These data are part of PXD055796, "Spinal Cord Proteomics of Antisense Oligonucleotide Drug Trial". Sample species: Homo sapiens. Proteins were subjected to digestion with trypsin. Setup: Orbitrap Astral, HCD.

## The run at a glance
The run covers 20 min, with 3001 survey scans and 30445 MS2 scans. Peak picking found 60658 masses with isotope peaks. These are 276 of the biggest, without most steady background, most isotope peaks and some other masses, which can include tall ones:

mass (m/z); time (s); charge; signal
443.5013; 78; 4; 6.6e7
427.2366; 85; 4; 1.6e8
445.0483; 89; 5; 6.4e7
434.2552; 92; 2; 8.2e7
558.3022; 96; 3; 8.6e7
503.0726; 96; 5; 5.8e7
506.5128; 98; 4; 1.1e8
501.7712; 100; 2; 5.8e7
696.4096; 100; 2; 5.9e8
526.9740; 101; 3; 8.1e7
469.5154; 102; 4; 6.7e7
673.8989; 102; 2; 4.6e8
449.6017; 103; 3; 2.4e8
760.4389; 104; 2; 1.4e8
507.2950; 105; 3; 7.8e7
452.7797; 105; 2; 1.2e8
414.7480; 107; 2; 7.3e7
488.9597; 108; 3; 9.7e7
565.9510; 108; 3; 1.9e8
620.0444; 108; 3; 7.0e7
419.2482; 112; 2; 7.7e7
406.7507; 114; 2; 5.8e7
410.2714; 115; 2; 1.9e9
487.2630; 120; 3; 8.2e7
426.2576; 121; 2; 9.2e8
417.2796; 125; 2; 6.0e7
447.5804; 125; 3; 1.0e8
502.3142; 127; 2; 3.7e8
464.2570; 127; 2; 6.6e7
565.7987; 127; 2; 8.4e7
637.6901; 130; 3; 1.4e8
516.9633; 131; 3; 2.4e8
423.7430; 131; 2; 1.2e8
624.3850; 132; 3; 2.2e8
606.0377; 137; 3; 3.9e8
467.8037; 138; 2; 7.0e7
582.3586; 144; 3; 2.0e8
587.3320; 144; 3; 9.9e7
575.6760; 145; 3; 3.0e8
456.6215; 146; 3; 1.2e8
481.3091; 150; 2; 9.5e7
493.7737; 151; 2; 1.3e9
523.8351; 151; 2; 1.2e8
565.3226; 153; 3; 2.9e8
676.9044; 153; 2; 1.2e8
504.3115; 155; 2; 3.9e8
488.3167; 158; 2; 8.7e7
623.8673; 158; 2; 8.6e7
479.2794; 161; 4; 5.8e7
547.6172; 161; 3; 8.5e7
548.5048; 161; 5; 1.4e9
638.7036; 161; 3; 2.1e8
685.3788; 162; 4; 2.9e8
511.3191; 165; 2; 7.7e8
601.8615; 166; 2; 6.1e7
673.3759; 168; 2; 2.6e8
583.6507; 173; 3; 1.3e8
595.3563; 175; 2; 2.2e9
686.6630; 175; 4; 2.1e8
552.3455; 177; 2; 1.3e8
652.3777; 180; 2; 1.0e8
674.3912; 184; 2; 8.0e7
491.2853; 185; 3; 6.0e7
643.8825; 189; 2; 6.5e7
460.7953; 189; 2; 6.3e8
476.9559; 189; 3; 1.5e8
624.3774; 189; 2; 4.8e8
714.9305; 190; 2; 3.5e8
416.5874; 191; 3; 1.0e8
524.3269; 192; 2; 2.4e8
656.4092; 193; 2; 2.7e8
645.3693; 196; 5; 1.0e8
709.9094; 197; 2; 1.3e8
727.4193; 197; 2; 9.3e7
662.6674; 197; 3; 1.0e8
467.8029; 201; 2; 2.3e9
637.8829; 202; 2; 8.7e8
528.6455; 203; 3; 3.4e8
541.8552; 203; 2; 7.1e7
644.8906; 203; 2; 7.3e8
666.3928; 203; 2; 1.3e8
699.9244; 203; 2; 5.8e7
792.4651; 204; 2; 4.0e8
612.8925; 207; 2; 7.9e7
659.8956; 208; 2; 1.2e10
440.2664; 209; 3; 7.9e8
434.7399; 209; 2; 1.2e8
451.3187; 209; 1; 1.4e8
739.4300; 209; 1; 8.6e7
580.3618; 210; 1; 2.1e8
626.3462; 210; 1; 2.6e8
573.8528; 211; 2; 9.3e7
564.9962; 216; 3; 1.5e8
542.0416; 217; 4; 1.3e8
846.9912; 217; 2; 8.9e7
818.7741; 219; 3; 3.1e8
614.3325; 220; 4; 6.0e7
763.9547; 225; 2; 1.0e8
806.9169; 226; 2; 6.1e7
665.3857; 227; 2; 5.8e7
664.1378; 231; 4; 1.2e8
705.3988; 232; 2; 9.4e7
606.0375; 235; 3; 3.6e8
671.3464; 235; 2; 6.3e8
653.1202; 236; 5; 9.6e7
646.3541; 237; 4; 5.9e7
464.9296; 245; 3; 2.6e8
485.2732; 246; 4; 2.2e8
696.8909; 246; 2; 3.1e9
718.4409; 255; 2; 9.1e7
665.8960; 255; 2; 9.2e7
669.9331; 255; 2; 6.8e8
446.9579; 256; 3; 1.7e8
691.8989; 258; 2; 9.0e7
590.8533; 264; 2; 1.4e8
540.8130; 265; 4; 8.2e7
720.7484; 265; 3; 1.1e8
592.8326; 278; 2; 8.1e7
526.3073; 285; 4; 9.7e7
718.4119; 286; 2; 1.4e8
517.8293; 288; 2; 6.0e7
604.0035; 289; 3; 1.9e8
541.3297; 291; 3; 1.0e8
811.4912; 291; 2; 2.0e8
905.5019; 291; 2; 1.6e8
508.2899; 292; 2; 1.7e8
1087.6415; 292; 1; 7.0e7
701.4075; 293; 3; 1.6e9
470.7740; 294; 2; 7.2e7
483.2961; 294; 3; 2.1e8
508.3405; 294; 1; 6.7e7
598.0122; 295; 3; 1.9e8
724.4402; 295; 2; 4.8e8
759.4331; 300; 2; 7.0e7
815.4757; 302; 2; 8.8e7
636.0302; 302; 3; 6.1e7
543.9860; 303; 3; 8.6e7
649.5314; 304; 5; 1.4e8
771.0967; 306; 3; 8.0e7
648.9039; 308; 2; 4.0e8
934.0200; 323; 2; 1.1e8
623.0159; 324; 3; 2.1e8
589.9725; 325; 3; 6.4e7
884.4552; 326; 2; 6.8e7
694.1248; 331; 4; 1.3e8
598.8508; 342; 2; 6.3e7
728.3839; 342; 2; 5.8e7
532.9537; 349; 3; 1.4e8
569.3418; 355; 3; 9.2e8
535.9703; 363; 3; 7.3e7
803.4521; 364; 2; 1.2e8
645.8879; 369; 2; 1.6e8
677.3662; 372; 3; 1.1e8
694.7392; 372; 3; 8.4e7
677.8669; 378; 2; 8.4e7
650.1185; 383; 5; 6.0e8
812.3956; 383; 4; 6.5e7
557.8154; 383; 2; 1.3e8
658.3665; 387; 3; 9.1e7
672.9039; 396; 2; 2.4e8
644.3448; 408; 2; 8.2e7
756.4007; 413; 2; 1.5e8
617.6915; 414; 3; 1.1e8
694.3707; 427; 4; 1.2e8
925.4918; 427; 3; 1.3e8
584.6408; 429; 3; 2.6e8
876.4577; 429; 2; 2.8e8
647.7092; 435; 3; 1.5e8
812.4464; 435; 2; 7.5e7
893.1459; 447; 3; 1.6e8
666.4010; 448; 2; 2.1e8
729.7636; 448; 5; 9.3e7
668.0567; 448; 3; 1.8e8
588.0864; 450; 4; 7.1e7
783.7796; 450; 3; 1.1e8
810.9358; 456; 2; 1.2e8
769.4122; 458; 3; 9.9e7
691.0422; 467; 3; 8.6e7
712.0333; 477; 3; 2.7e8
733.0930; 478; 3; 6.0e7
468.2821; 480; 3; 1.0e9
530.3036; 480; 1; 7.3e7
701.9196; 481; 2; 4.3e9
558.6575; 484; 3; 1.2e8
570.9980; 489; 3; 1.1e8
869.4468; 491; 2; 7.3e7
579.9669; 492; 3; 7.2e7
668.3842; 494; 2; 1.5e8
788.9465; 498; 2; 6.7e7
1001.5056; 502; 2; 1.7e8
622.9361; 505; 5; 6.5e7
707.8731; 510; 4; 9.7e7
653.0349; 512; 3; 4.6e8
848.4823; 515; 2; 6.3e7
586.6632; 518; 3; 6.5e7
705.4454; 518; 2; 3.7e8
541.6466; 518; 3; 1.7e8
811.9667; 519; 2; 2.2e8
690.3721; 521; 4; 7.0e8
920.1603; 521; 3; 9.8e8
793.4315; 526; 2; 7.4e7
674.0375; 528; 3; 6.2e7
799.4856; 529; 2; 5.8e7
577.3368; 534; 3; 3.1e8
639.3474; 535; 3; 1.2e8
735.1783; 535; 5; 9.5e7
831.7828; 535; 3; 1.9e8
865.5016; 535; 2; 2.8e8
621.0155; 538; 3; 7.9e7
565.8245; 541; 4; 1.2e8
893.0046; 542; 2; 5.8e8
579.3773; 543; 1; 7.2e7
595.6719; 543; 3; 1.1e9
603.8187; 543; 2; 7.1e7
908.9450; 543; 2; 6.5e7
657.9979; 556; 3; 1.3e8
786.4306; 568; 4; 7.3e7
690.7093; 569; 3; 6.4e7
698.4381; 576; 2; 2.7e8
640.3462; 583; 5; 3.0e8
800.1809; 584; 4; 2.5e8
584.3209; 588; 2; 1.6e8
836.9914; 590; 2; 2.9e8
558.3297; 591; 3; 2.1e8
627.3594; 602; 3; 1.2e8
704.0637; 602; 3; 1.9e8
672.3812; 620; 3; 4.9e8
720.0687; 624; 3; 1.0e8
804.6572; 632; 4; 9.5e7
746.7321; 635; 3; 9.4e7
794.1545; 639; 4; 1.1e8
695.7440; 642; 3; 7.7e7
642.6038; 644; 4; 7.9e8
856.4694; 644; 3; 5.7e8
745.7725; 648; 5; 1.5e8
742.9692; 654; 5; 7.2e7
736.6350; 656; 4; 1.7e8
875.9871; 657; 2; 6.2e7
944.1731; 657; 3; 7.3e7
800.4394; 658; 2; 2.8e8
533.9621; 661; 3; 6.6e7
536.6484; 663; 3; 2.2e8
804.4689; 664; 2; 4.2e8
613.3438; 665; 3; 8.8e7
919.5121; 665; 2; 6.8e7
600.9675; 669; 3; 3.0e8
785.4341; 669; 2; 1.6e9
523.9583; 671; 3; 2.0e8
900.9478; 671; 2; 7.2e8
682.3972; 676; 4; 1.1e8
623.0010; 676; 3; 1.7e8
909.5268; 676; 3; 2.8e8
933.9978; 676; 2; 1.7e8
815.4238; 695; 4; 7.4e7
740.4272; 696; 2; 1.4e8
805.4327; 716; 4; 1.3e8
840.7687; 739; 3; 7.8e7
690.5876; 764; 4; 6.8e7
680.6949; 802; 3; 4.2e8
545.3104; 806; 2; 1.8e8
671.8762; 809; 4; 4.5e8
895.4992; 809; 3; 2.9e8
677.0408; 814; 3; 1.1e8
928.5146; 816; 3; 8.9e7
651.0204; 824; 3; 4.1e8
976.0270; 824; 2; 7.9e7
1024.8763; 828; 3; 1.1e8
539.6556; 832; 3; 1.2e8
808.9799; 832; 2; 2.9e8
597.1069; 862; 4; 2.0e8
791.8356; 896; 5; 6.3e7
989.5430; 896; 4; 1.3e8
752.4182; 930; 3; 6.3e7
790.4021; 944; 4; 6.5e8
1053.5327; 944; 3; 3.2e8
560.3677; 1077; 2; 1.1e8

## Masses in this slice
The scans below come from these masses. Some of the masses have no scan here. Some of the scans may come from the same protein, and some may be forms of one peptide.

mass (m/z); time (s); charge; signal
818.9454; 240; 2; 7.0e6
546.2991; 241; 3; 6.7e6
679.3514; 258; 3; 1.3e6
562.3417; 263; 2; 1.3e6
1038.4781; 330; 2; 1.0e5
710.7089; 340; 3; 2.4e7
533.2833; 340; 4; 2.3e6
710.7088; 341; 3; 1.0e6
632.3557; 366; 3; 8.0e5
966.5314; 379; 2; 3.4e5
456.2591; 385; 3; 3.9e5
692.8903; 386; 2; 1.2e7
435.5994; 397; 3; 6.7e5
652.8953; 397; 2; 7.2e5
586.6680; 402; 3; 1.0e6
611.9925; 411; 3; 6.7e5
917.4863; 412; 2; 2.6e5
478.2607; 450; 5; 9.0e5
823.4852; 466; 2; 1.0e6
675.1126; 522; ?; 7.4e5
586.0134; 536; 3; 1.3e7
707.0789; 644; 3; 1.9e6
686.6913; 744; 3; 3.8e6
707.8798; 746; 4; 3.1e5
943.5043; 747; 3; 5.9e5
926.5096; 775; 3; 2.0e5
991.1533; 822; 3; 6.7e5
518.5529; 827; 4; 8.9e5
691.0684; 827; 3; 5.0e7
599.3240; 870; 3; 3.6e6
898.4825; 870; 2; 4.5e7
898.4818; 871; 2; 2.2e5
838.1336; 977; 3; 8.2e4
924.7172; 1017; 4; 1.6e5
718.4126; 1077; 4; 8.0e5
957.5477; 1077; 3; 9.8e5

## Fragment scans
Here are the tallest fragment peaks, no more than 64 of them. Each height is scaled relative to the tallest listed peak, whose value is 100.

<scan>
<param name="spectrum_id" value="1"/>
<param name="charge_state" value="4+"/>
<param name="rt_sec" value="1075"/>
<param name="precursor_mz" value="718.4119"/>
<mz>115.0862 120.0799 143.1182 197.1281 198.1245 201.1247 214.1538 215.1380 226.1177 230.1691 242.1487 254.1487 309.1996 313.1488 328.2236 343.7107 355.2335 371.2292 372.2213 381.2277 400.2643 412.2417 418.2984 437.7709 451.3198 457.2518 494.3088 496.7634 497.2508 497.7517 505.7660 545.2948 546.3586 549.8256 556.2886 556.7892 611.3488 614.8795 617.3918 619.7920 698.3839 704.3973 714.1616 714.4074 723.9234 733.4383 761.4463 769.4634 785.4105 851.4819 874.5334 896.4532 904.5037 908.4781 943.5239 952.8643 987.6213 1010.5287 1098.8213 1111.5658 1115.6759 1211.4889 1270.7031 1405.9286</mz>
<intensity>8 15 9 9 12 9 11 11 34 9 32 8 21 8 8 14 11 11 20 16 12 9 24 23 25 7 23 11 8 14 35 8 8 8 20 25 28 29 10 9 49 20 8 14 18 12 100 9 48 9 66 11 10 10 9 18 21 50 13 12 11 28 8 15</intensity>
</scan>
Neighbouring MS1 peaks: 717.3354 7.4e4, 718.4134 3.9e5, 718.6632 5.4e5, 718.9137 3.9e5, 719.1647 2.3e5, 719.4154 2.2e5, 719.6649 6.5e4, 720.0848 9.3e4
Peak identities: y1 +K[TMTpro] = 451.32; y2 +C[Carbamidomethyl] = 611.35; y3 +S = 698.38; y4 +S = 785.41; y6 +PQ = 1010.53; y6^2 = 505.77; y7 +T = 1111.57; y7^2 = 556.29; b1 +[TMTpro]-I = 418.30; b2 +Q = 546.36; b3 +A = 617.39; b5 +SG = 761.45; b6 +I = 874.53; b7 +L = 987.62; b8 +Q = 1115.68; y5-NH3 = 896.45; y6-H2O^2 = 496.76; y6-NH3^2 = 497.25; prec-NH3^4 = 714.16; int LT-H2O = 197.13; int PQ-CO = 198.12; int SL = 201.12; int LQ-CO = 214.15; int LT = 215.14; int PQ = 226.12; int LQ = 242.15; int PQS = 313.15; int LLT = 328.22; int ILQ = 355.23; int SGIL = 371.23; imm(F) = 120.08; y7^2 13C = 556.79; prec-NH3^4 13C = 714.41
Suggested sequence: [TMTpro]-IQASGILQLFASLLTPQSSC[Carbamidomethyl]K[TMTpro]
Confidence in the match: 99%
Alternative assignments: none in contention

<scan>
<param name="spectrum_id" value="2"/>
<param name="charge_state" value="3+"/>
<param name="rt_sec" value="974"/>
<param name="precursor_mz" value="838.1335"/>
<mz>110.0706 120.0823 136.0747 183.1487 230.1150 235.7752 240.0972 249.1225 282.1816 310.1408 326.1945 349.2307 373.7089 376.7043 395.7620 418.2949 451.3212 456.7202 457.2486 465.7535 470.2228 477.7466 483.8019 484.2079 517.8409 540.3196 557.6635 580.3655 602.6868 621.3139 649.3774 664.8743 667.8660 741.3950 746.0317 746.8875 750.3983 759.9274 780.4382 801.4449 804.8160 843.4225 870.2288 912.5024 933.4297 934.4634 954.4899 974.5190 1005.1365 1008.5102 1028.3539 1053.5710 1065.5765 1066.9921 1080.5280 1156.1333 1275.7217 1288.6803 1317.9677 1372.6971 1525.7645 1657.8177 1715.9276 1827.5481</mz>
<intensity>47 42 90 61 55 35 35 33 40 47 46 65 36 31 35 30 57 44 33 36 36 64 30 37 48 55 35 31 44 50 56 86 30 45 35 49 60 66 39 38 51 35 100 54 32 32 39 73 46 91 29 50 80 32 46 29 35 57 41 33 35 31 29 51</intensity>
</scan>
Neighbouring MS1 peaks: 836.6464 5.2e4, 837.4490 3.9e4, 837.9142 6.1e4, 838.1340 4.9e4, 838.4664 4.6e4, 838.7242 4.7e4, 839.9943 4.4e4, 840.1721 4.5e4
Peak identities: y1 +K[TMTpro] = 451.32; y7 = 1065.58; y9 +PL = 1275.72; b5 = 954.49; b6 +V = 1053.57; y10-H2O^2 = 664.87; imm(F) = 120.08
Suggested sequence: [TMTpro]-EMIFEVLAPLAEN[Deamidated]DAIK[TMTpro]
Confidence in the match: 40%
Alternative assignments: something unlisted (60%)

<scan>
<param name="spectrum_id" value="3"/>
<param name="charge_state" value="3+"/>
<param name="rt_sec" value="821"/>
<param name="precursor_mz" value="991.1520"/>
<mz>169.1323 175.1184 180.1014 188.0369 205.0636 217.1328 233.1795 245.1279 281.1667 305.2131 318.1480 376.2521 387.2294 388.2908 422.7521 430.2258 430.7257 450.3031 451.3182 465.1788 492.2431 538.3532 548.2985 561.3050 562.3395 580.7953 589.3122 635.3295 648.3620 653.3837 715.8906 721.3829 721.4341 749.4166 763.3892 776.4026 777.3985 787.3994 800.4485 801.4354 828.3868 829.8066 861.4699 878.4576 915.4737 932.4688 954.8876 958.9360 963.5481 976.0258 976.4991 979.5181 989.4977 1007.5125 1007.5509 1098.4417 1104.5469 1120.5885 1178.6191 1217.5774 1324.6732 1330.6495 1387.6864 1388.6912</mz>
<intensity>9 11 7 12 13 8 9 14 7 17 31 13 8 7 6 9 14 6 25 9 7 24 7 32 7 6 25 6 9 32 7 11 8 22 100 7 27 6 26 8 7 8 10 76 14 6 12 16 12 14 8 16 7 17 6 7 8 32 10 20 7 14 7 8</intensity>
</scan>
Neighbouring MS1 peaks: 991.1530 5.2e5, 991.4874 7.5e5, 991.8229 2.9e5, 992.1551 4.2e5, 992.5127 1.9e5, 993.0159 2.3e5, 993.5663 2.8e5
Peak identities: y1 +K[TMTpro] = 451.32; y2 +S = 538.35; y3 +D = 653.38; y4 +F = 800.45; y5 +D = 915.47; y9 = 1217.58; y10 +L = 1330.65; y11 +G = 1387.69; b1 +[TMTpro]-A = 376.25; b4 +GQS = 648.36; b5 +D = 763.39; b7 +PF = 1007.51; b8 +L = 1120.59; b7-H2O = 989.50; a7 = 979.52; int LGM[Oxidation] = 318.15; whole tag = 305.21; y11 13C = 1388.69
Suggested sequence: [TMTpro]-AGQSDPFLGM[Oxidation]IM[Oxidation]GLGGGMDFDSK[TMTpro]
Confidence in the match: 98%
Alternative assignments: none in contention

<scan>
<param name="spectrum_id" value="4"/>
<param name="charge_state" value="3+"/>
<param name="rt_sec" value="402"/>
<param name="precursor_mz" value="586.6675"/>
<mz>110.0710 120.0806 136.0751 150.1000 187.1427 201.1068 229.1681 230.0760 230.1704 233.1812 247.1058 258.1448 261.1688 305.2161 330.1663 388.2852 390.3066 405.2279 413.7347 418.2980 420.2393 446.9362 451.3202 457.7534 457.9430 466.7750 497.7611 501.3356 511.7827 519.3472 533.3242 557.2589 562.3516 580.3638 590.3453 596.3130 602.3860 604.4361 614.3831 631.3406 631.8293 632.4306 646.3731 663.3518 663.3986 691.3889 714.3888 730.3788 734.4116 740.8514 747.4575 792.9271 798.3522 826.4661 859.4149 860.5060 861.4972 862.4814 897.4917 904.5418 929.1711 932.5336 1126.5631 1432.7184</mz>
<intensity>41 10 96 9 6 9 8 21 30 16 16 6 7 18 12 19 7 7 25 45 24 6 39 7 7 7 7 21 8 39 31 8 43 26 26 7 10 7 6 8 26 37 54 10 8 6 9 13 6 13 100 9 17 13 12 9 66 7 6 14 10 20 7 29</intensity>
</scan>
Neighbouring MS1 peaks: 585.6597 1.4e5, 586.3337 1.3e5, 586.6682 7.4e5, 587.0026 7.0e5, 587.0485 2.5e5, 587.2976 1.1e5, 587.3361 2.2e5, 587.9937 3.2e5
Peak identities: no assignments
Suggested sequence: not identified

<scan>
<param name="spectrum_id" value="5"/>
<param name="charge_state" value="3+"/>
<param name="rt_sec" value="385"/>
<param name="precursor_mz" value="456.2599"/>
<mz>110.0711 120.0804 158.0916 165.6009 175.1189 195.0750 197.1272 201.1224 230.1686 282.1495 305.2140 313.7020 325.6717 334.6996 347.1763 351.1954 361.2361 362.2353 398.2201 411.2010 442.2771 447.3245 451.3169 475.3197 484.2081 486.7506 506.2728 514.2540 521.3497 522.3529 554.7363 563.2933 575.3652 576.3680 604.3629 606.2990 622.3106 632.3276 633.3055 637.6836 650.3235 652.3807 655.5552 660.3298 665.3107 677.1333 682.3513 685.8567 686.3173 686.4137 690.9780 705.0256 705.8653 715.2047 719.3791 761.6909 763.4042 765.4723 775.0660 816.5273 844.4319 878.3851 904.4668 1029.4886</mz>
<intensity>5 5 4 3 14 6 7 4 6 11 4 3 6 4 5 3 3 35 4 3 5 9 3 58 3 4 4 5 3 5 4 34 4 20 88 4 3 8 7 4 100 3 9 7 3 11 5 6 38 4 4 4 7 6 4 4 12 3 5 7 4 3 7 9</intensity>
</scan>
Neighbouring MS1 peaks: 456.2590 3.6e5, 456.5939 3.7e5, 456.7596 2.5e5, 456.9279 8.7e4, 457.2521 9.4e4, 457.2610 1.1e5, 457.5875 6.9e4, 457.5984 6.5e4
Peak identities: y1 +R = 175.12; y4 +TFT[Dehydrated] = 506.27; y5 +G = 563.29; y5^2 = 282.15; y6 +S = 650.32; y7 +I = 763.40; b1 +[TMTpro]-G = 362.24; b2 +L = 475.32; b3 +E = 604.36; y1-NH3 = 158.09; y6-NH3 = 633.31; a2 = 447.32; a3 = 576.37; int IS = 201.12; imm(F) = 120.08; whole tag = 305.21
Suggested sequence: [TMTpro]-GLEISGTFT[Dehydrated]R
Confidence in the match: 45%
Alternative assignments: [TMTpro]-GLEISGT[Dehydrated]FTR (45%)
Too few site-determining ions to place the modification firmly.

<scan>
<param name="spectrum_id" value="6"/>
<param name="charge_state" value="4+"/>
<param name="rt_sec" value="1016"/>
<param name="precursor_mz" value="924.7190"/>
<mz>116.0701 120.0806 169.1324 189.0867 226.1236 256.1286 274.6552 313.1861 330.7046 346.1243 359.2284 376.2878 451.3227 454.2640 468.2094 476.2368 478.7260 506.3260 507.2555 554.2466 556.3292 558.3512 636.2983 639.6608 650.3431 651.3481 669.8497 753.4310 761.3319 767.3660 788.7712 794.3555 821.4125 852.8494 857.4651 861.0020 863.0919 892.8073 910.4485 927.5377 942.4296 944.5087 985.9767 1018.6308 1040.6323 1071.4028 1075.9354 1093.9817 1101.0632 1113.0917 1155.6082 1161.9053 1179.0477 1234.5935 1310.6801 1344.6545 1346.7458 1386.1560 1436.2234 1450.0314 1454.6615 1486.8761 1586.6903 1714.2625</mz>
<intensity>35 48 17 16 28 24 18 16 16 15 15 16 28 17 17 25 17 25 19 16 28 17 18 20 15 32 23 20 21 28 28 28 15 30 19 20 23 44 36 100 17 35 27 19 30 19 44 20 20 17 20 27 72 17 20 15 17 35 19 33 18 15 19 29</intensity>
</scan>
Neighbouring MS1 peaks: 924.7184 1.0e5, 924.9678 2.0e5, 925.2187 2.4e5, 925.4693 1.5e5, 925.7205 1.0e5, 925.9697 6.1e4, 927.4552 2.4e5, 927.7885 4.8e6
Peak identities: y8 = 927.54; y9 +I = 1040.63; y13 = 1486.88; b3 +[TMTpro]-QMS = 651.35; b10 = 1454.66; y20-NH3^2 = 1113.09; b5-H2O = 821.41; imm(F) = 120.08
Suggested sequence: [TMTpro]-QMSTSEELDEMPVPDSESVFIIPGSVLLWR
Confidence in the match: 60%
Alternative assignments: something unlisted (40%)

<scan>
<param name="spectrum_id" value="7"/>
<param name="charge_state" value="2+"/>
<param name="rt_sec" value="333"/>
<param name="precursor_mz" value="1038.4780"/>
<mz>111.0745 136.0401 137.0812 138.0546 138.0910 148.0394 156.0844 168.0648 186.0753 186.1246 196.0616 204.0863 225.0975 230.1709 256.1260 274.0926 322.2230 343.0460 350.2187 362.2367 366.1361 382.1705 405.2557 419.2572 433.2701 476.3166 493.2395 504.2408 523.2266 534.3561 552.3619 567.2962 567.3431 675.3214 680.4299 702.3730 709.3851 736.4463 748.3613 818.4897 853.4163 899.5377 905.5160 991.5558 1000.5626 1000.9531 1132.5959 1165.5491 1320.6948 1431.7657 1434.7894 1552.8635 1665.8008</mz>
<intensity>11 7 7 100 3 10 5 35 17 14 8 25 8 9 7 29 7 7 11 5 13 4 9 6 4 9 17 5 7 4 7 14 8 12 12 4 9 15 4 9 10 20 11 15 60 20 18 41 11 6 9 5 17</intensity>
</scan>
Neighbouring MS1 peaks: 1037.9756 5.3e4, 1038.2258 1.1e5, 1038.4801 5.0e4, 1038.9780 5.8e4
Peak identities: no assignments
Suggested sequence: no confident match

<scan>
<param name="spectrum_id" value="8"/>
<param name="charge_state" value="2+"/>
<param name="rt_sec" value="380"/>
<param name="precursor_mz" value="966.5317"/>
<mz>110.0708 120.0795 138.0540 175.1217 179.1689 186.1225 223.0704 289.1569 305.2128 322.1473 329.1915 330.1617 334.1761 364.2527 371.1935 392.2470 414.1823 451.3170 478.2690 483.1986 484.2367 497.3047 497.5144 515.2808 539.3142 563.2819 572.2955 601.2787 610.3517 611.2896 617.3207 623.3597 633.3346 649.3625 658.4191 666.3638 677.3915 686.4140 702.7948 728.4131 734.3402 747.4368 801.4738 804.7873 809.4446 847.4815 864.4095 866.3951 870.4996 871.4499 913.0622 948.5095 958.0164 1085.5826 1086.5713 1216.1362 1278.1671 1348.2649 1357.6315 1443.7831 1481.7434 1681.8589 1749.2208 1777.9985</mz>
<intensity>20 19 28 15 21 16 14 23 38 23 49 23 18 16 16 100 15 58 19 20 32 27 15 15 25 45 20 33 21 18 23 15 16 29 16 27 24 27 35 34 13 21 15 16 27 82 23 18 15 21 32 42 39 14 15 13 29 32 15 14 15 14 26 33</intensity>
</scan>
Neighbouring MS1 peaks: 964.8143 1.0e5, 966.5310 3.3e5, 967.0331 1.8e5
Peak identities: y1 +K[TMTpro] = 451.32; y6 = 1085.58; y10 = 1443.78; b1 +[TMTpro]-S = 392.25; b4 +PST = 677.39; b6 +GL = 847.48; b11 = 1481.74; a1 = 364.25; prec-NH3^2 = 958.02; int GLY = 334.18; whole tag = 305.21
Suggested sequence: [TMTpro]-SPSTGLYDNLEK[TMTpro]
Confidence in the match: 90%
Alternative assignments: none in contention

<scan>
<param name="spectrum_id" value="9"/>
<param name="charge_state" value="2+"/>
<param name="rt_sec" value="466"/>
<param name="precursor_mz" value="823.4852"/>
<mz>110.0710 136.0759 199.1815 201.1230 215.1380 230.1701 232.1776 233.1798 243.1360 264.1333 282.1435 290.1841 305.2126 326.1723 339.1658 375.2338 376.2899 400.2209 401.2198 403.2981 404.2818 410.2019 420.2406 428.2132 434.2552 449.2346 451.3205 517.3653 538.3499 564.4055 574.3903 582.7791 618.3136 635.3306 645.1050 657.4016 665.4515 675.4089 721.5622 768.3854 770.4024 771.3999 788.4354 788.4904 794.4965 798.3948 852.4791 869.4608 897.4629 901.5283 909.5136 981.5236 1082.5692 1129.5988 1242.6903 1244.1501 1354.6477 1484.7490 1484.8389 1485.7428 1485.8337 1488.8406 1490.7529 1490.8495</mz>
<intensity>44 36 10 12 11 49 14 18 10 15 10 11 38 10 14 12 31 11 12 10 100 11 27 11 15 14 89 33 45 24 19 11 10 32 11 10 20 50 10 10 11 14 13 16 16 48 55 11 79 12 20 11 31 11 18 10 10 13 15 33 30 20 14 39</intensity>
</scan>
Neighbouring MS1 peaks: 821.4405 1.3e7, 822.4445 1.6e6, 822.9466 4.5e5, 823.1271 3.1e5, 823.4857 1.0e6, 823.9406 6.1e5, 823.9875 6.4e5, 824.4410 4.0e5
Peak identities: y1 +K[TMTpro] = 451.32; y2 +I = 564.41; y3 +T = 665.45; y4 +E = 794.50; y5 +D = 909.51; y7 +GY = 1129.60; y8 +L = 1242.69; b1 +[TMTpro]-V = 404.28; b2 +L = 517.37; b3 +G = 574.39; b5 +YD = 852.48; b6 +E = 981.52; b7 +T = 1082.57; a1 = 376.29; imm(Y) = 136.08; whole tag = 305.21
Suggested sequence: [TMTpro]-VLGYDETIK[TMTpro]
Confidence in the match: 99%
Alternative assignments: none in contention

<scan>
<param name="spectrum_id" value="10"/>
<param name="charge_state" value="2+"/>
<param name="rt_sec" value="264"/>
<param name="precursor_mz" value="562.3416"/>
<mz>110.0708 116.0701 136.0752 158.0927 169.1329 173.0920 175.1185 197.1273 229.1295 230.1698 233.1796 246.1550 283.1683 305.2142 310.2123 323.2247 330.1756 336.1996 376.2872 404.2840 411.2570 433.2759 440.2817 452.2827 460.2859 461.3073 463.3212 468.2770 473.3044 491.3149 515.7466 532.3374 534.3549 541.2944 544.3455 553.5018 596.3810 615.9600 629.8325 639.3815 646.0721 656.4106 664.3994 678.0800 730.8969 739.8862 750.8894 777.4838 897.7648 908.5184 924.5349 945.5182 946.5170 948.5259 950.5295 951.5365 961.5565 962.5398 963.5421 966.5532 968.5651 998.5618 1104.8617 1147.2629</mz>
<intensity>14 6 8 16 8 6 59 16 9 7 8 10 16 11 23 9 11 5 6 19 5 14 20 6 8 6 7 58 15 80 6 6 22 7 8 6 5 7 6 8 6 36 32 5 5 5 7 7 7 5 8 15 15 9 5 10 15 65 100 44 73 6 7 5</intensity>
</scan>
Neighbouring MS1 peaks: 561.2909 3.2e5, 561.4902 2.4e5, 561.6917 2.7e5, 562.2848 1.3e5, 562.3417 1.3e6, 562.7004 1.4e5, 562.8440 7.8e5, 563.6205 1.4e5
Peak identities: y1 +R = 175.12; y2 +A = 246.16; y4 +LT = 460.29; y6 +PV = 656.41; b1 +[TMTpro]-Y = 468.28; b3 +PV = 664.40; b4 +L = 777.48; y1-NH3 = 158.09; y2-NH3 = 229.13; y3-NH3 = 330.18; y6-NH3 = 639.38; a1 = 440.28; int PVL = 310.21; int PVLT = 411.26; imm(Y) = 136.08; whole tag = 305.21
Suggested sequence: [TMTpro]-YPVLTAR
Confidence in the match: 85%
Alternative assignments: [TMTpro]-YPVITAR (10%)
These differ only by I and L, which have the same mass.

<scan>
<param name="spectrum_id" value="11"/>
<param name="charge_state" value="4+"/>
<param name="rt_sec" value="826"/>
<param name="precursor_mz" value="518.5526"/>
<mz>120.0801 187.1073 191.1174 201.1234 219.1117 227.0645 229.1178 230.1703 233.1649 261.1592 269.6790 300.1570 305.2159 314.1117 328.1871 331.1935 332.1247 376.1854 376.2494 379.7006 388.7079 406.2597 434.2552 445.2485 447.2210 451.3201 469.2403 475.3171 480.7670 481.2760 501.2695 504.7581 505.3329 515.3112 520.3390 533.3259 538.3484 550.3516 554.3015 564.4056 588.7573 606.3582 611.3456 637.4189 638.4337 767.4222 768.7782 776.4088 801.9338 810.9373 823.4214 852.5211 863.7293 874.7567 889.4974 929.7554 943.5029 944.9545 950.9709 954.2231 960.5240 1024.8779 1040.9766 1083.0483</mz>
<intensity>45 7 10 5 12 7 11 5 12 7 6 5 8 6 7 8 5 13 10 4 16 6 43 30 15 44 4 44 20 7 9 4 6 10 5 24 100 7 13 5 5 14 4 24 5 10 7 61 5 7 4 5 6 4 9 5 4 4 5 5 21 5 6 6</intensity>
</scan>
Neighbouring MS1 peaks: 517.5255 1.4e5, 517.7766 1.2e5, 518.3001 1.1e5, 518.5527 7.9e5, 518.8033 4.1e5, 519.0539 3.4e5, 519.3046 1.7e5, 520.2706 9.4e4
Peak identities: y1 +K[TMTpro] = 451.32; y2 +S = 538.35; y2^2 = 269.68; y3 +V = 637.42; b1 +[TMTpro]-E = 434.26; b2 +V = 533.33; b4 +QD = 776.41; b5 +L = 889.50; b6 +A = 960.52; y2-H2O = 520.34; b2-H2O = 515.31; b6-NH3 = 943.50; a1 = 406.26; a2 = 505.33; int VS = 187.11; int AF-CO = 191.12; int DL-CO = 201.12; int AF = 219.11; int DL = 229.12; int FL-CO = 233.16; int FL = 261.16; int DLA = 300.16; int LDV = 328.19; int FLD = 376.19; int DLAF = 447.22; imm(F) = 120.08; whole tag = 305.22
Suggested sequence: [TMTpro]-EVQDLAFLDVVSK[TMTpro]
Confidence in the match: 99%
Alternative assignments: none in contention

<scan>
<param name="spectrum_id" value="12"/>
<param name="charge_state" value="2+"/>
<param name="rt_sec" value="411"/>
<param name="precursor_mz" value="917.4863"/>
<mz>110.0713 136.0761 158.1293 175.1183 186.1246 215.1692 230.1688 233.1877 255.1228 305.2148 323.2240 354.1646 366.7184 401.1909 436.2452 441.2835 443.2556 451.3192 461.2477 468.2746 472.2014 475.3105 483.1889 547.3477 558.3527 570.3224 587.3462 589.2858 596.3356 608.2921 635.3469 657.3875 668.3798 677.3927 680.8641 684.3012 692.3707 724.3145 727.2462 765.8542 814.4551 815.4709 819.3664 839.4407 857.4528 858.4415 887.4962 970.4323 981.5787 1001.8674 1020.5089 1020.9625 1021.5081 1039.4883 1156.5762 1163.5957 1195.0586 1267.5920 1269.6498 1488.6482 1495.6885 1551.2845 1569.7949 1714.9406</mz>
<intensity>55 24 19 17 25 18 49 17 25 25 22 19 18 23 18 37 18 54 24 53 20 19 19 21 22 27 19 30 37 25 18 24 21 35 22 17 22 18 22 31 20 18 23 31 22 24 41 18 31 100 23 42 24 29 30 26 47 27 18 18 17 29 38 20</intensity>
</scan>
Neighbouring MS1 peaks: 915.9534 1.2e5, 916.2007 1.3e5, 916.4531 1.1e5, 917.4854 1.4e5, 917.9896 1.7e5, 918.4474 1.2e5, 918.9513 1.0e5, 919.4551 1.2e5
Peak identities: y1 +K[TMTpro] = 451.32; y4 +YEA = 814.46; b1 +[TMTpro]-Y = 468.27; b2 +Q = 596.34; b4 +FN = 857.45; b5 +Y = 1020.51; b4-H2O = 839.44; imm(Y) = 136.08; whole tag = 305.21; b5 13C = 1021.51
Suggested sequence: [TMTpro]-YQFNYYEAK[TMTpro]
Confidence in the match: 98%
Alternative assignments: none in contention

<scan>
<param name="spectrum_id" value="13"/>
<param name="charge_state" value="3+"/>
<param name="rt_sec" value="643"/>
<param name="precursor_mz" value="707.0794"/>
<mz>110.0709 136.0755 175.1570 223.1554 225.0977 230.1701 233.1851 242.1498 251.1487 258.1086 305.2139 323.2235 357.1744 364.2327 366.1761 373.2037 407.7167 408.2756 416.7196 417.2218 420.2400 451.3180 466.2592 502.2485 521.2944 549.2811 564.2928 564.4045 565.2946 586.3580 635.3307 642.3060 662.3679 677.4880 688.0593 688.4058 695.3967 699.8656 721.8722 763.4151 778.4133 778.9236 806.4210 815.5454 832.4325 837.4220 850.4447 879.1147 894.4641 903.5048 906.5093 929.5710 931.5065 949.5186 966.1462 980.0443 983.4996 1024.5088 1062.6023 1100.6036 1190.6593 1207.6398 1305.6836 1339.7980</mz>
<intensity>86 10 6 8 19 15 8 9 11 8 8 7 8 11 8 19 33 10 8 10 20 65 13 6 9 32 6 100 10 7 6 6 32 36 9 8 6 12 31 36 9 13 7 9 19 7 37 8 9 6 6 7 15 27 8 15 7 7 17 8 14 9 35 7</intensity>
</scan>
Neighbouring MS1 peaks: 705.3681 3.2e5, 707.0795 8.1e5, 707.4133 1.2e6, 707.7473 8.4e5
Peak identities: y1 +K[TMTpro] = 451.32; y2 +I = 564.40; y3 +L = 677.49; y5 +DH = 929.57; b1 +[TMTpro]-D = 420.24; b2 +E = 549.28; b3 +I = 662.37; b4 +T = 763.42; b5 +S = 850.44; b6 +V = 949.52; b7 +L = 1062.60; b8 +Q = 1190.66; b9 +D = 1305.68; b10^2 +H = 721.87; b11^2 +L = 778.41; y9-NH3 = 1339.80; b5-H2O = 832.43; b6-H2O = 931.51; a2 = 521.29; int HL-CO = 223.16; int LQ = 242.15; int HL = 251.15; int LQD = 357.17; int HLI = 364.23; int DHL = 366.18; imm(H) = 110.07; whole tag = 305.21
Suggested sequence: [TMTpro]-DEITSVLQDHLIK[TMTpro]
Confidence in the match: 99%
Alternative assignments: none in contention

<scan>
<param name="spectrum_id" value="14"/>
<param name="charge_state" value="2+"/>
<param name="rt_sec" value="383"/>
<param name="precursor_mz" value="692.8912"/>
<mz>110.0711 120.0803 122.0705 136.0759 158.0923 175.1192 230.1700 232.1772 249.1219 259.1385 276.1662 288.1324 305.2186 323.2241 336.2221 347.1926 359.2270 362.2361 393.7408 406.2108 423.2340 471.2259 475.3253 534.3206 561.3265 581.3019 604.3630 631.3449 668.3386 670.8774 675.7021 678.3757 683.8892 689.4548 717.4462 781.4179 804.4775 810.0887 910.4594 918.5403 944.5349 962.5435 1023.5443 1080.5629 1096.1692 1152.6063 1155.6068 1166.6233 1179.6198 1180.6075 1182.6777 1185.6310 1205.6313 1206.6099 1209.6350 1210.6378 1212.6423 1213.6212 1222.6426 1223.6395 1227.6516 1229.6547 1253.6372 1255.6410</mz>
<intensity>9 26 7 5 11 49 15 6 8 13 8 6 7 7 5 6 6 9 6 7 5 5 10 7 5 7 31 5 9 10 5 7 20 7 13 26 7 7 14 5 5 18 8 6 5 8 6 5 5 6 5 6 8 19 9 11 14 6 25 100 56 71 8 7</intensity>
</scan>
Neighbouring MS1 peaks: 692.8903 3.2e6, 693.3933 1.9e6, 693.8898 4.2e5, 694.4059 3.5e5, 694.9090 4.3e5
Peak identities: y1 +R = 175.12; y2 +T = 276.17; y3 +F = 423.23; y5 +GT = 581.30; y6 +S = 668.34; y7 +I = 781.42; y8 +E = 910.46; y9 +L = 1023.54; b1 +[TMTpro]-G = 362.24; b2 +L = 475.33; b3 +E = 604.36; b4 +I = 717.45; b5 +S = 804.48; b7 +GT = 962.54; y1-NH3 = 158.09; y2-NH3 = 259.14; y3-NH3 = 406.21; b7-H2O = 944.53; a4 = 689.45; prec-H2O^2 = 683.89; imm(F) = 120.08
Suggested sequence: [TMTpro]-GLEISGTFTR
Confidence in the match: 99%
Alternative assignments: none in contention

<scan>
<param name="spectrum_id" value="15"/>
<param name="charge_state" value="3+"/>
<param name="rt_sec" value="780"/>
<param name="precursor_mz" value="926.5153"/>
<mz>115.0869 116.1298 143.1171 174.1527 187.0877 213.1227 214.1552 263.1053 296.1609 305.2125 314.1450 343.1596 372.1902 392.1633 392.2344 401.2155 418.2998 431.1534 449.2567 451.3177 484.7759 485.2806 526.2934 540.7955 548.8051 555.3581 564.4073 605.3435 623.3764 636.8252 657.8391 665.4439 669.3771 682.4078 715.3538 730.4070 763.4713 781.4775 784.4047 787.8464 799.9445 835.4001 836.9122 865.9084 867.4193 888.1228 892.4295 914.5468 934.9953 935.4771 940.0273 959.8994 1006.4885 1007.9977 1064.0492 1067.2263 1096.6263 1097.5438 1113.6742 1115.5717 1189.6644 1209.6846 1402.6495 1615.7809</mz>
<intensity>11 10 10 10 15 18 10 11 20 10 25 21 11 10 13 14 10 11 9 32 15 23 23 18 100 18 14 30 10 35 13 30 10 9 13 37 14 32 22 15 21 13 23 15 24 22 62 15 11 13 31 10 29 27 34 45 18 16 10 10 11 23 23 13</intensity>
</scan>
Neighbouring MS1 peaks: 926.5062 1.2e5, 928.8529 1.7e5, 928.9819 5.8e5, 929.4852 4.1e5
Peak identities: y1 +K[TMTpro] = 451.32; y2 +L = 564.41; y3 +T = 665.44; b1 +[TMTpro]-L = 418.30; b2 +H = 555.36; b4^2 +DI = 392.23; b5^2 +N = 449.26; b6^2 +A = 484.78; b7 +Q = 1096.63; b7^2 = 548.81; b8 +L = 1209.68; b8^2 = 605.34; int NAQ = 314.15; int DIN = 343.16; whole tag = 305.21
Suggested sequence: [TMTpro]-LHDINAQLVEDQGFLDTLK[TMTpro]
Confidence in the match: 99%
Alternative assignments: none in contention

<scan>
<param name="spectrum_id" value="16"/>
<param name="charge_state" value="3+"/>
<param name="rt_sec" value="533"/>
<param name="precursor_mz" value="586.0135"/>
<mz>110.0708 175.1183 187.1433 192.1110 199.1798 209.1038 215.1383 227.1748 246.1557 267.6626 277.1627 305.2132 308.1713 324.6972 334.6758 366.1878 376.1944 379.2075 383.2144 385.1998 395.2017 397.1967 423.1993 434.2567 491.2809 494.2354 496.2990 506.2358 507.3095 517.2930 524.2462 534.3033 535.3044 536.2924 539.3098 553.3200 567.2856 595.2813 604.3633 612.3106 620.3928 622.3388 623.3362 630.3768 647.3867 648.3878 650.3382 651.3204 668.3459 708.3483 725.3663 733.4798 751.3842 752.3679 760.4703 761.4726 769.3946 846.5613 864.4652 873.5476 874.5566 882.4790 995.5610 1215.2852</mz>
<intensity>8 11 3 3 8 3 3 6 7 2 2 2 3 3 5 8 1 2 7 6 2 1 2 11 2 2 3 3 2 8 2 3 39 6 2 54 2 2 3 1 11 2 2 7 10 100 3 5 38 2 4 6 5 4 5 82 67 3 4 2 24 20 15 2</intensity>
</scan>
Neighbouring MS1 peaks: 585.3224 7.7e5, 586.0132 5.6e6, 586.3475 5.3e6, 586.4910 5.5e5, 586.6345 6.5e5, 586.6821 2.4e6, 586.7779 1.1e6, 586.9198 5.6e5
Peak identities: y1 +R = 175.12; y2 +A = 246.16; y3 +H = 383.21; y3^2 = 192.11; y4 +L = 496.30; y5 +G = 553.32; y5^2 = 277.16; y6 +N[Deamidated] = 668.35; y6^2 = 334.68; y7 +T = 769.39; y7^2 = 385.20; y8 +I = 882.48; y9 +L = 995.56; b1 +[TMTpro]-E = 434.26; b2 +T = 535.30; b3 +L = 648.39; b4 +I = 761.47; b5 +L = 874.56; y3-NH3 = 366.19; y5-NH3 = 536.29; y6-NH3 = 651.32; y7-H2O = 751.38; y7-NH3 = 752.37; y7-H2O^2 = 376.19; y8-H2O = 864.47; b2-H2O = 517.29; b3-H2O = 630.38; a2 = 507.31; a3 = 620.39; a4 = 733.48; a5 = 846.56; int TL-CO = 187.14; int LI-CO = 199.18; int HA = 209.10; int TL = 215.14; int LI = 227.17; int GLH = 308.17; int GLHA = 379.21; int N[Deamidated]GLH = 423.20; imm(H) = 110.07; whole tag = 305.21
Suggested sequence: [TMTpro]-ETLILITN[Deamidated]GLHAR
Confidence in the match: 99%
Alternative assignments: none in contention

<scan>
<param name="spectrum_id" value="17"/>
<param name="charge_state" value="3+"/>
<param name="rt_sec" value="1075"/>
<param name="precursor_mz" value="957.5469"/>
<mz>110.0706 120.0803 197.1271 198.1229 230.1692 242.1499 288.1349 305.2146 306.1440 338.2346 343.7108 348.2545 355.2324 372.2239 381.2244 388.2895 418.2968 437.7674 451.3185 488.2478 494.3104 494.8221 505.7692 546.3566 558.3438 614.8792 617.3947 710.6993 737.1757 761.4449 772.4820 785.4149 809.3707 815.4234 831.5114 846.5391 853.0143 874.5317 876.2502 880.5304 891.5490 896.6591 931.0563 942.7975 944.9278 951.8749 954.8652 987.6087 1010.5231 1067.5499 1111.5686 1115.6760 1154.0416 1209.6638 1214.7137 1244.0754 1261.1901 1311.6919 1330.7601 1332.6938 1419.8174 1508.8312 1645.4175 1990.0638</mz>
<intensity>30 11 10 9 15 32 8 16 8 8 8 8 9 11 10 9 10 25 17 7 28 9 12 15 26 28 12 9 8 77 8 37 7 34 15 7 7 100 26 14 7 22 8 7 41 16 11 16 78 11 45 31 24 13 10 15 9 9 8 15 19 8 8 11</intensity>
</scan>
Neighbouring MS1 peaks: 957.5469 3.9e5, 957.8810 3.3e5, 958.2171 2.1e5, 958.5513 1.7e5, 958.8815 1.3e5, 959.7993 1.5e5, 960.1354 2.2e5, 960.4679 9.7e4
The same neutral mass as scan 1, in a different charge state and at about the same time. The peaks in common include that scan's b6, b7, b8, y1, y4, y6, y6^2 and y7.
Peak identities: y1 +K[TMTpro] = 451.32; y4 +SSC[Carbamidomethyl] = 785.41; y6 +PQ = 1010.52; y6^2 = 505.77; y7 +T = 1111.57; b1 +[TMTpro]-I = 418.30; b2 +Q = 546.36; b3 +A = 617.39; b5 +SG = 761.44; b6 +I = 874.53; b7 +L = 987.61; b8 +Q = 1115.68; a6 = 846.54; prec-NH3^3 = 951.87; int LQ = 242.15; int FAS-H2O = 288.13; int FAS = 306.14; int ILQ = 355.23; imm(F) = 120.08; whole tag = 305.21
Suggested sequence: [TMTpro]-IQASGILQLFASLLTPQSSC[Carbamidomethyl]K[TMTpro]
Confidence in the match: 99%
Alternative assignments: none in contention

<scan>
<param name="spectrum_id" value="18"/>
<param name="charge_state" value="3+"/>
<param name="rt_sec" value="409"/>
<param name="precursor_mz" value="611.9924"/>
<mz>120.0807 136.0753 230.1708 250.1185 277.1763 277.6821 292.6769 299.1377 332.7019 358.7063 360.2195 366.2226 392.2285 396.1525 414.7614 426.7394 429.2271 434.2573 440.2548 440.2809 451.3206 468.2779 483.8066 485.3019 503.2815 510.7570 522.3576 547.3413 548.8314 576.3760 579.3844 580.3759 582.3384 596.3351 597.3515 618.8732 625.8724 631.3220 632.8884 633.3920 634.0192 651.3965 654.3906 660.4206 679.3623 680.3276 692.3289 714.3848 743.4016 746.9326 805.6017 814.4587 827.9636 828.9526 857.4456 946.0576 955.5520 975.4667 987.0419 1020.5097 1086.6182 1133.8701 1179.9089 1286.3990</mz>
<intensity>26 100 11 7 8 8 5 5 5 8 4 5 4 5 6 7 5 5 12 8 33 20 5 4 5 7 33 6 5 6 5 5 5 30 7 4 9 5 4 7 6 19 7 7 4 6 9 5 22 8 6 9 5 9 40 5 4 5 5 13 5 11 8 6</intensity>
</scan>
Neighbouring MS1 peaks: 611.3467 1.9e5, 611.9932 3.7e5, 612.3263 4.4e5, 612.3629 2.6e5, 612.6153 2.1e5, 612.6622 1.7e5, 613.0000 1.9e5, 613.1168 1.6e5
The same neutral mass as scan 12, in a different charge state and at about the same time. Shared peaks include scan 12's b1, b2, b4, b5, y1 and y4.
Peak identities: y1 +K[TMTpro] = 451.32; y2 +A = 522.36; y3 +E = 651.40; y4 +Y = 814.46; b1 +[TMTpro]-Y = 468.28; b2 +Q = 596.34; b3 +F = 743.40; b4 +N = 857.45; b5 +Y = 1020.51; y3-H2O = 633.39; a1 = 440.28; imm(F) = 120.08; imm(Y) = 136.08
Suggested sequence: [TMTpro]-YQFNYYEAK[TMTpro]
Confidence in the match: 99%
Alternative assignments: none in contention

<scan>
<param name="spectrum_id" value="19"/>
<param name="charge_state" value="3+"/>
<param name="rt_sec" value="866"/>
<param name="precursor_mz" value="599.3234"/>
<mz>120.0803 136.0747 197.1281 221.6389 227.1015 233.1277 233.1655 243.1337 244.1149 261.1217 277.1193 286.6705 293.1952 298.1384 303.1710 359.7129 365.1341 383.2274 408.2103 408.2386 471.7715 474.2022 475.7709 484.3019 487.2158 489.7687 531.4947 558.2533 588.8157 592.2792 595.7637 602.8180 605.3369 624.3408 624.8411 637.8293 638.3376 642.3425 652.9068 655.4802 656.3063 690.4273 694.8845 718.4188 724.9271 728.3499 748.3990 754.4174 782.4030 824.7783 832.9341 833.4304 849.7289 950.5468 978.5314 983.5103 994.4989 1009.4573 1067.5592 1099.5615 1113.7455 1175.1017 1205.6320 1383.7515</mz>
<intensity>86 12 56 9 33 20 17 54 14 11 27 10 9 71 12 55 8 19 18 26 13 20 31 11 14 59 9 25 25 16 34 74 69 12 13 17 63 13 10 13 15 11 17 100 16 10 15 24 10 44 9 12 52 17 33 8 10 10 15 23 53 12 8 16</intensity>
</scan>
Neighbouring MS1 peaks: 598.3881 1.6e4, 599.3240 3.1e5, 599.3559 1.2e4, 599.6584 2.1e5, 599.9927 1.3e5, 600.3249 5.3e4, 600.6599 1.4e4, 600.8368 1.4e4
Peak identities: y3 +FEI = 408.21; b2 +[TMTpro]-YH = 605.34; b2^2 = 303.17; b3 +L = 718.42; b3^2 = 359.71; b4^2 +P = 408.24; b5 +Y = 978.53; b5^2 = 489.77; b7^2 +PE = 602.82; b8^2 +A = 638.34; b9^2 +I = 694.88; b11^2 +FE = 832.93; y2-H2O = 243.13; a3 = 690.43; int PE = 227.10; int PY-CO = 233.13; int PY = 261.12; int FE = 277.12; int PEA = 298.14; int PYPE = 487.22; int PYPEA = 558.25; imm(F) = 120.08; imm(Y) = 136.07; b11^2 13C = 833.43
Suggested sequence: [TMTpro]-YHLPYPEAIFEI
Confidence in the match: 99%
Alternative assignments: none in contention

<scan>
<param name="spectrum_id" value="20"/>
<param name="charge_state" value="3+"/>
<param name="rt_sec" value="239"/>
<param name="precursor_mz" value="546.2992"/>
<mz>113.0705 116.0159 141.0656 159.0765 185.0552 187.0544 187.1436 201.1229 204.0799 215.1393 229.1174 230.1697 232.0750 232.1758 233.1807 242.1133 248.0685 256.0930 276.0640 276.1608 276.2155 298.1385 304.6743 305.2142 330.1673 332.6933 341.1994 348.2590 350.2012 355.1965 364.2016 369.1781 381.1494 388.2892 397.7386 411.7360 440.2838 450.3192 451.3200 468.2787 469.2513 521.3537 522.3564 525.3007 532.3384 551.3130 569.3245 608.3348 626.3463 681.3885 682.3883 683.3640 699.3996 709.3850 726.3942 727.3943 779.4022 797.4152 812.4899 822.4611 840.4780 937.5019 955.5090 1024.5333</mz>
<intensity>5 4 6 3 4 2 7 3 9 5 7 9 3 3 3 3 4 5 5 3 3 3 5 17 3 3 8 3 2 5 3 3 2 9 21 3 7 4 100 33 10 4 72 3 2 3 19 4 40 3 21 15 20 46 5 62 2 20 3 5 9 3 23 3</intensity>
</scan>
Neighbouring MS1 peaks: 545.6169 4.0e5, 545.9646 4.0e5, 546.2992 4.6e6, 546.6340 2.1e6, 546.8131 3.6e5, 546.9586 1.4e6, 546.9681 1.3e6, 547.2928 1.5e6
Peak identities: y1 +K[TMTpro] = 451.32; y2 +A = 522.36; y3 +C[Carbamidomethyl] = 682.39; y4 +D = 797.42; b1 +[TMTpro]-Y = 468.28; b2 +T = 569.32; b3 +G = 626.35; b4 +T = 727.39; b5 +L = 840.48; b6 +D = 955.51; y4-H2O = 779.40; b2-H2O = 551.31; b3-H2O = 608.33; b4-H2O = 709.39; b5-H2O = 822.46; b6-H2O = 937.50; a1 = 440.28; a4 = 699.40; int TG-H2O = 141.07; int TG = 159.08; int TL-CO = 187.14; int LD-CO = 201.12; int C[Carbamidomethyl]A-CO = 204.08; int TL = 215.14; int LD = 229.12; int C[Carbamidomethyl]A = 232.08; int DC[Carbamidomethyl]-CO = 248.07; int DC[Carbamidomethyl] = 276.06; int TLD = 330.17; whole tag = 305.21
Suggested sequence: [TMTpro]-YTGTLDC[Carbamidomethyl]AK[TMTpro]
Confidence in the match: 99%
Alternative assignments: none in contention

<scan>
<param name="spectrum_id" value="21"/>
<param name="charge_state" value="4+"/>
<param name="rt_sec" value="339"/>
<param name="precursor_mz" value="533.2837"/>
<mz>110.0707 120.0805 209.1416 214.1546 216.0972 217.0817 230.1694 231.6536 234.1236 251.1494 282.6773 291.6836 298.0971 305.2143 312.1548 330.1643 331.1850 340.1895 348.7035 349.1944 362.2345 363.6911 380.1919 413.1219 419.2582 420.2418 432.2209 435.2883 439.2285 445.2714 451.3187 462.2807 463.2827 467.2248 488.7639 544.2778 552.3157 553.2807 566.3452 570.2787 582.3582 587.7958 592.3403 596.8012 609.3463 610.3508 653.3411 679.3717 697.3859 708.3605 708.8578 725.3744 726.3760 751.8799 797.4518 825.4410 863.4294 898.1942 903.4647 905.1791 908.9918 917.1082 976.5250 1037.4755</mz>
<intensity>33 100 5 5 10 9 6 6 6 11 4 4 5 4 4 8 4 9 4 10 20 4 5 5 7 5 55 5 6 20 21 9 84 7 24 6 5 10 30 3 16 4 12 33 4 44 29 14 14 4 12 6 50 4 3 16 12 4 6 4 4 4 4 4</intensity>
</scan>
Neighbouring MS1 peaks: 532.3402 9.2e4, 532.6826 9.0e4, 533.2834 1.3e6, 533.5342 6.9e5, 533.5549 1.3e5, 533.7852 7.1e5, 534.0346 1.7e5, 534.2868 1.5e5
Peak identities: y1 +K[TMTpro] = 451.32; y2 +D = 566.35; y3 +C[Carbamidomethyl] = 726.38; y3^2 = 363.69; y4 +H = 863.43; y4^2 = 432.22; y5 +L = 976.53; y5^2 = 488.76; y6^2 +E = 553.28; y7^2 +S = 596.80; y8^2 +L = 653.34; b1 +[TMTpro]-G = 362.23; b2 +T = 463.28; b3 +F = 610.35; b4 +S = 697.39; b5 +Q = 825.44; y3-H2O = 708.36; y6-H2O^2 = 544.28; y7-H2O^2 = 587.80; y9-NH3^2 = 708.86; y10-H2O^2 = 751.88; b2-H2O = 445.27; b3-H2O = 592.34; b4-H2O = 679.37; a2 = 435.29; a3 = 582.36; int SQ = 216.10; int SE = 217.08; int LH = 251.15; int HC[Carbamidomethyl] = 298.10; int LSE-H2O = 312.15; int LSE = 330.16; int ELH = 380.19; int HC[Carbamidomethyl]D = 413.12; int SELH = 467.22; imm(H) = 110.07; imm(F) = 120.08; whole tag = 305.21
Suggested sequence: [TMTpro]-GTFSQLSELHC[Carbamidomethyl]DK[TMTpro]
Confidence in the match: 99%
Alternative assignments: none in contention

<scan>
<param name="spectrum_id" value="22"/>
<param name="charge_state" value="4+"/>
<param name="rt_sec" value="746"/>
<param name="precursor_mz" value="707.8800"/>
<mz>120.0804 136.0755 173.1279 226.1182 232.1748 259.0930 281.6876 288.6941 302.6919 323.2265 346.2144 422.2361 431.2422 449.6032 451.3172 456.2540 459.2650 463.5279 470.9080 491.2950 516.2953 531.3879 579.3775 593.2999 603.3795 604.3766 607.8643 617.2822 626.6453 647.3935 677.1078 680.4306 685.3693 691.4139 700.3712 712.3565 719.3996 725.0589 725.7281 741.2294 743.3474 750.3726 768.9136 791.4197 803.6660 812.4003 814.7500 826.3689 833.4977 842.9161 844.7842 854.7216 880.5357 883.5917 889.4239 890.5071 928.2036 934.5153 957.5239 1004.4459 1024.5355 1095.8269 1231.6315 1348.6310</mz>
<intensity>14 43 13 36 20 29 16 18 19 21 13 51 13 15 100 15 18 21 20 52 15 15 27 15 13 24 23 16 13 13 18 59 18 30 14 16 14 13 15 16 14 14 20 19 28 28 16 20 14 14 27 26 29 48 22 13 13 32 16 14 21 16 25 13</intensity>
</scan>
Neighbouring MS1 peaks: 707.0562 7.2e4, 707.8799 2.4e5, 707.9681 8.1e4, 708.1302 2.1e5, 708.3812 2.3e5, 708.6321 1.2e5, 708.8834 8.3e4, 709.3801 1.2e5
Peak identities: y1 +K[TMTpro] = 451.32; y2 +Q = 579.38; y3 +T = 680.43; y5 +SL = 880.54; b1 +[TMTpro]-W = 491.30; b2 +L = 604.38; b3 +S = 691.41
Suggested sequence: [TMTpro]-WLSC[Carbamidomethyl]TATPQIEEEVSLTQK[TMTpro]
Confidence in the match: 90%
Alternative assignments: none in contention

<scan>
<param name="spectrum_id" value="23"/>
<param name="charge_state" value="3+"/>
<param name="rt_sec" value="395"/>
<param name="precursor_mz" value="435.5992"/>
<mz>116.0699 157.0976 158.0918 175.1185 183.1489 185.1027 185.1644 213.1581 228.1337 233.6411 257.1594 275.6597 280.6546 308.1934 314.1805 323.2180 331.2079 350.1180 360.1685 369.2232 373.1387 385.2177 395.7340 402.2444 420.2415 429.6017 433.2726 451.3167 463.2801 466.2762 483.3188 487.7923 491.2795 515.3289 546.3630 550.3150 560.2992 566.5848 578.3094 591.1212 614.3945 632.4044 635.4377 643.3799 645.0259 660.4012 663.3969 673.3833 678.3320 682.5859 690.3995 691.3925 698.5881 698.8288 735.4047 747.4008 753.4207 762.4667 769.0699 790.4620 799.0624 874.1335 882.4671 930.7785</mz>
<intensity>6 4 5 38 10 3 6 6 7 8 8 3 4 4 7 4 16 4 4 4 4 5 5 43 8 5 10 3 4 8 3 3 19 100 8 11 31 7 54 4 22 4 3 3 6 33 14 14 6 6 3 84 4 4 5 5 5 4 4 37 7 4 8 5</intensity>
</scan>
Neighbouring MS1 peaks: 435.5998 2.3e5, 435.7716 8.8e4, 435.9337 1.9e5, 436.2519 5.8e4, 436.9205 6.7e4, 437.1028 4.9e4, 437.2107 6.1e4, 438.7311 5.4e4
Peak identities: y1 +R = 175.12; y3 +GV = 331.21; y4 +A = 402.24; y5 +I = 515.33; y6 +V = 614.39; b1 +[TMTpro]-D = 420.24; b2 +A = 491.28; b3 +S = 578.31; b4 +L = 691.39; b5 +V = 790.46; y1-NH3 = 158.09; y2-NH3 = 257.16; y3-NH3 = 314.18; y4-NH3 = 385.22; b3-H2O = 560.30; b4-H2O = 673.38; a2 = 463.28; a3 = 550.32; a4 = 663.40; a5 = 762.47; int GV = 157.10; int LV-CO = 185.16; int LV = 213.16; int AGV = 228.13
Suggested sequence: [TMTpro]-DASLVIAGVR
Confidence in the match: 99%
Alternative assignments: none in contention

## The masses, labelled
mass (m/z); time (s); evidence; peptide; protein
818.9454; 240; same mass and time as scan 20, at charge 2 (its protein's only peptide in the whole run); [TMTpro]-YTGTLDC[Carbamidomethyl]AK[TMTpro]; SLC25A20 (rests on one peptide)
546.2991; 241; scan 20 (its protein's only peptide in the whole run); [TMTpro]-YTGTLDC[Carbamidomethyl]AK[TMTpro]; SLC25A20 (rests on one peptide)
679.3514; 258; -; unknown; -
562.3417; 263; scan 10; [TMTpro]-YPVLTAR; HAPLN2 (or a close relative)
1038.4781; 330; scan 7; unknown; -
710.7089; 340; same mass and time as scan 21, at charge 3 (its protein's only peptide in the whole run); [TMTpro]-GTFSQLSELHC[Carbamidomethyl]DK[TMTpro]; HBD (or a close relative) (rests on one peptide)
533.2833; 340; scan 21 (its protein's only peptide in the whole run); [TMTpro]-GTFSQLSELHC[Carbamidomethyl]DK[TMTpro]; HBD (or a close relative) (rests on one peptide)
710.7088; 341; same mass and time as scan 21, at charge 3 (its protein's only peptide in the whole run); [TMTpro]-GTFSQLSELHC[Carbamidomethyl]DK[TMTpro]; HBD (or a close relative) (rests on one peptide)
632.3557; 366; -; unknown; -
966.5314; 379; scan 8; [TMTpro]-SPSTGLYDNLEK[TMTpro]; SIRT2
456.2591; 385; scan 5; [TMTpro]-GLEISGTFT[Dehydrated]R (site uncertain); AP1B1
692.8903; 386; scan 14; [TMTpro]-GLEISGTFTR; AP1B1
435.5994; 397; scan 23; [TMTpro]-DASLVIAGVR; HAPLN2
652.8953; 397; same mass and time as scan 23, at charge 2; [TMTpro]-DASLVIAGVR; HAPLN2
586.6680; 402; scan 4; unknown; -
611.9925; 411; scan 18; [TMTpro]-YQFNYYEAK[TMTpro]; HAPLN2
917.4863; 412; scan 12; [TMTpro]-YQFNYYEAK[TMTpro]; HAPLN2
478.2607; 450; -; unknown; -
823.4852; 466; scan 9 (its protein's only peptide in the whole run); [TMTpro]-VLGYDETIK[TMTpro]; PALM2AKAP2 (or a close relative) (rests on one peptide)
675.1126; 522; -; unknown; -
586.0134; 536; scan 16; [TMTpro]-ETLILITN[Deamidated]GLHAR; HAPLN2
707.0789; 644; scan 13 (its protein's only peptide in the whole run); [TMTpro]-DEITSVLQDHLIK[TMTpro]; LTN1 (rests on one peptide)
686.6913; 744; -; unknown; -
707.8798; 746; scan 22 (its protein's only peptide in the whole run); [TMTpro]-WLSC[Carbamidomethyl]TATPQIEEEVSLTQK[TMTpro]; NUP98 (rests on one peptide)
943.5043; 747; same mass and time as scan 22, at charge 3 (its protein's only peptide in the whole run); [TMTpro]-WLSC[Carbamidomethyl]TATPQIEEEVSLTQK[TMTpro]; NUP98 (rests on one peptide)
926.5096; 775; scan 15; [TMTpro]-LHDINAQLVEDQGFLDTLK[TMTpro]; AP1B1
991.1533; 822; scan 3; [TMTpro]-AGQSDPFLGM[Oxidation]IM[Oxidation]GLGGGMDFDSK[TMTpro]; SIRT2
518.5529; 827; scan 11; [TMTpro]-EVQDLAFLDVVSK[TMTpro]; RAP1GDS1
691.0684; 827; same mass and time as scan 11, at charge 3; [TMTpro]-EVQDLAFLDVVSK[TMTpro]; RAP1GDS1
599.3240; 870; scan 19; [TMTpro]-YHLPYPEAIFEI; SIRT2
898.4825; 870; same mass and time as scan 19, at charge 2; [TMTpro]-YHLPYPEAIFEI; SIRT2
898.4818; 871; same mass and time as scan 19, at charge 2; [TMTpro]-YHLPYPEAIFEI; SIRT2
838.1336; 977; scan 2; [TMTpro]-EMIFEVLAPLAEN[Deamidated]DAIK[TMTpro] (only a guess); RAP1GDS1, if the peptide is right
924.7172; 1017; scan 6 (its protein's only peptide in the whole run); [TMTpro]-QMSTSEELDEMPVPDSESVFIIPGSVLLWR (uncertain); OSBPL1A, if the peptide is right (rests on one peptide)
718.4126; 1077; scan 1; [TMTpro]-IQASGILQLFASLLTPQSSC[Carbamidomethyl]K[TMTpro]; RAP1GDS1
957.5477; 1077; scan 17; [TMTpro]-IQASGILQLFASLLTPQSSC[Carbamidomethyl]K[TMTpro]; RAP1GDS1

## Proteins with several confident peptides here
- Scans 1, 11 and 17: 2 peptides of Rap1 GTPase-GDP dissociation stimulator 1 (RAP1GDS1, P52306). These scans cover residues 45-65 and 571-583 of its 607 residues. Scan 2 may belong here too.
- Scans 3, 8 and 19: 3 peptides of NAD-dependent protein deacetylase sirtuin-2 (SIRT2, Q8IXJ6). These scans cover residues 98-121 and 290-312 of its 389 residues.
- Scans 5, 14 and 15: 2 peptides of AP-1 complex subunit beta-1 (AP1B1, Q10567). These scans cover residues 148-166 and 731-740 of its 949 residues.
- Scans 10, 12, 16, 18 and 23: 4 peptides of Hyaluronan and proteoglycan link protein 2 (HAPLN2, Q9GZV7). These scans cover residues 80-92, 110-119, 159-167 and 206-212 of its 340 residues. 1 of the peptides could also come from a close relative.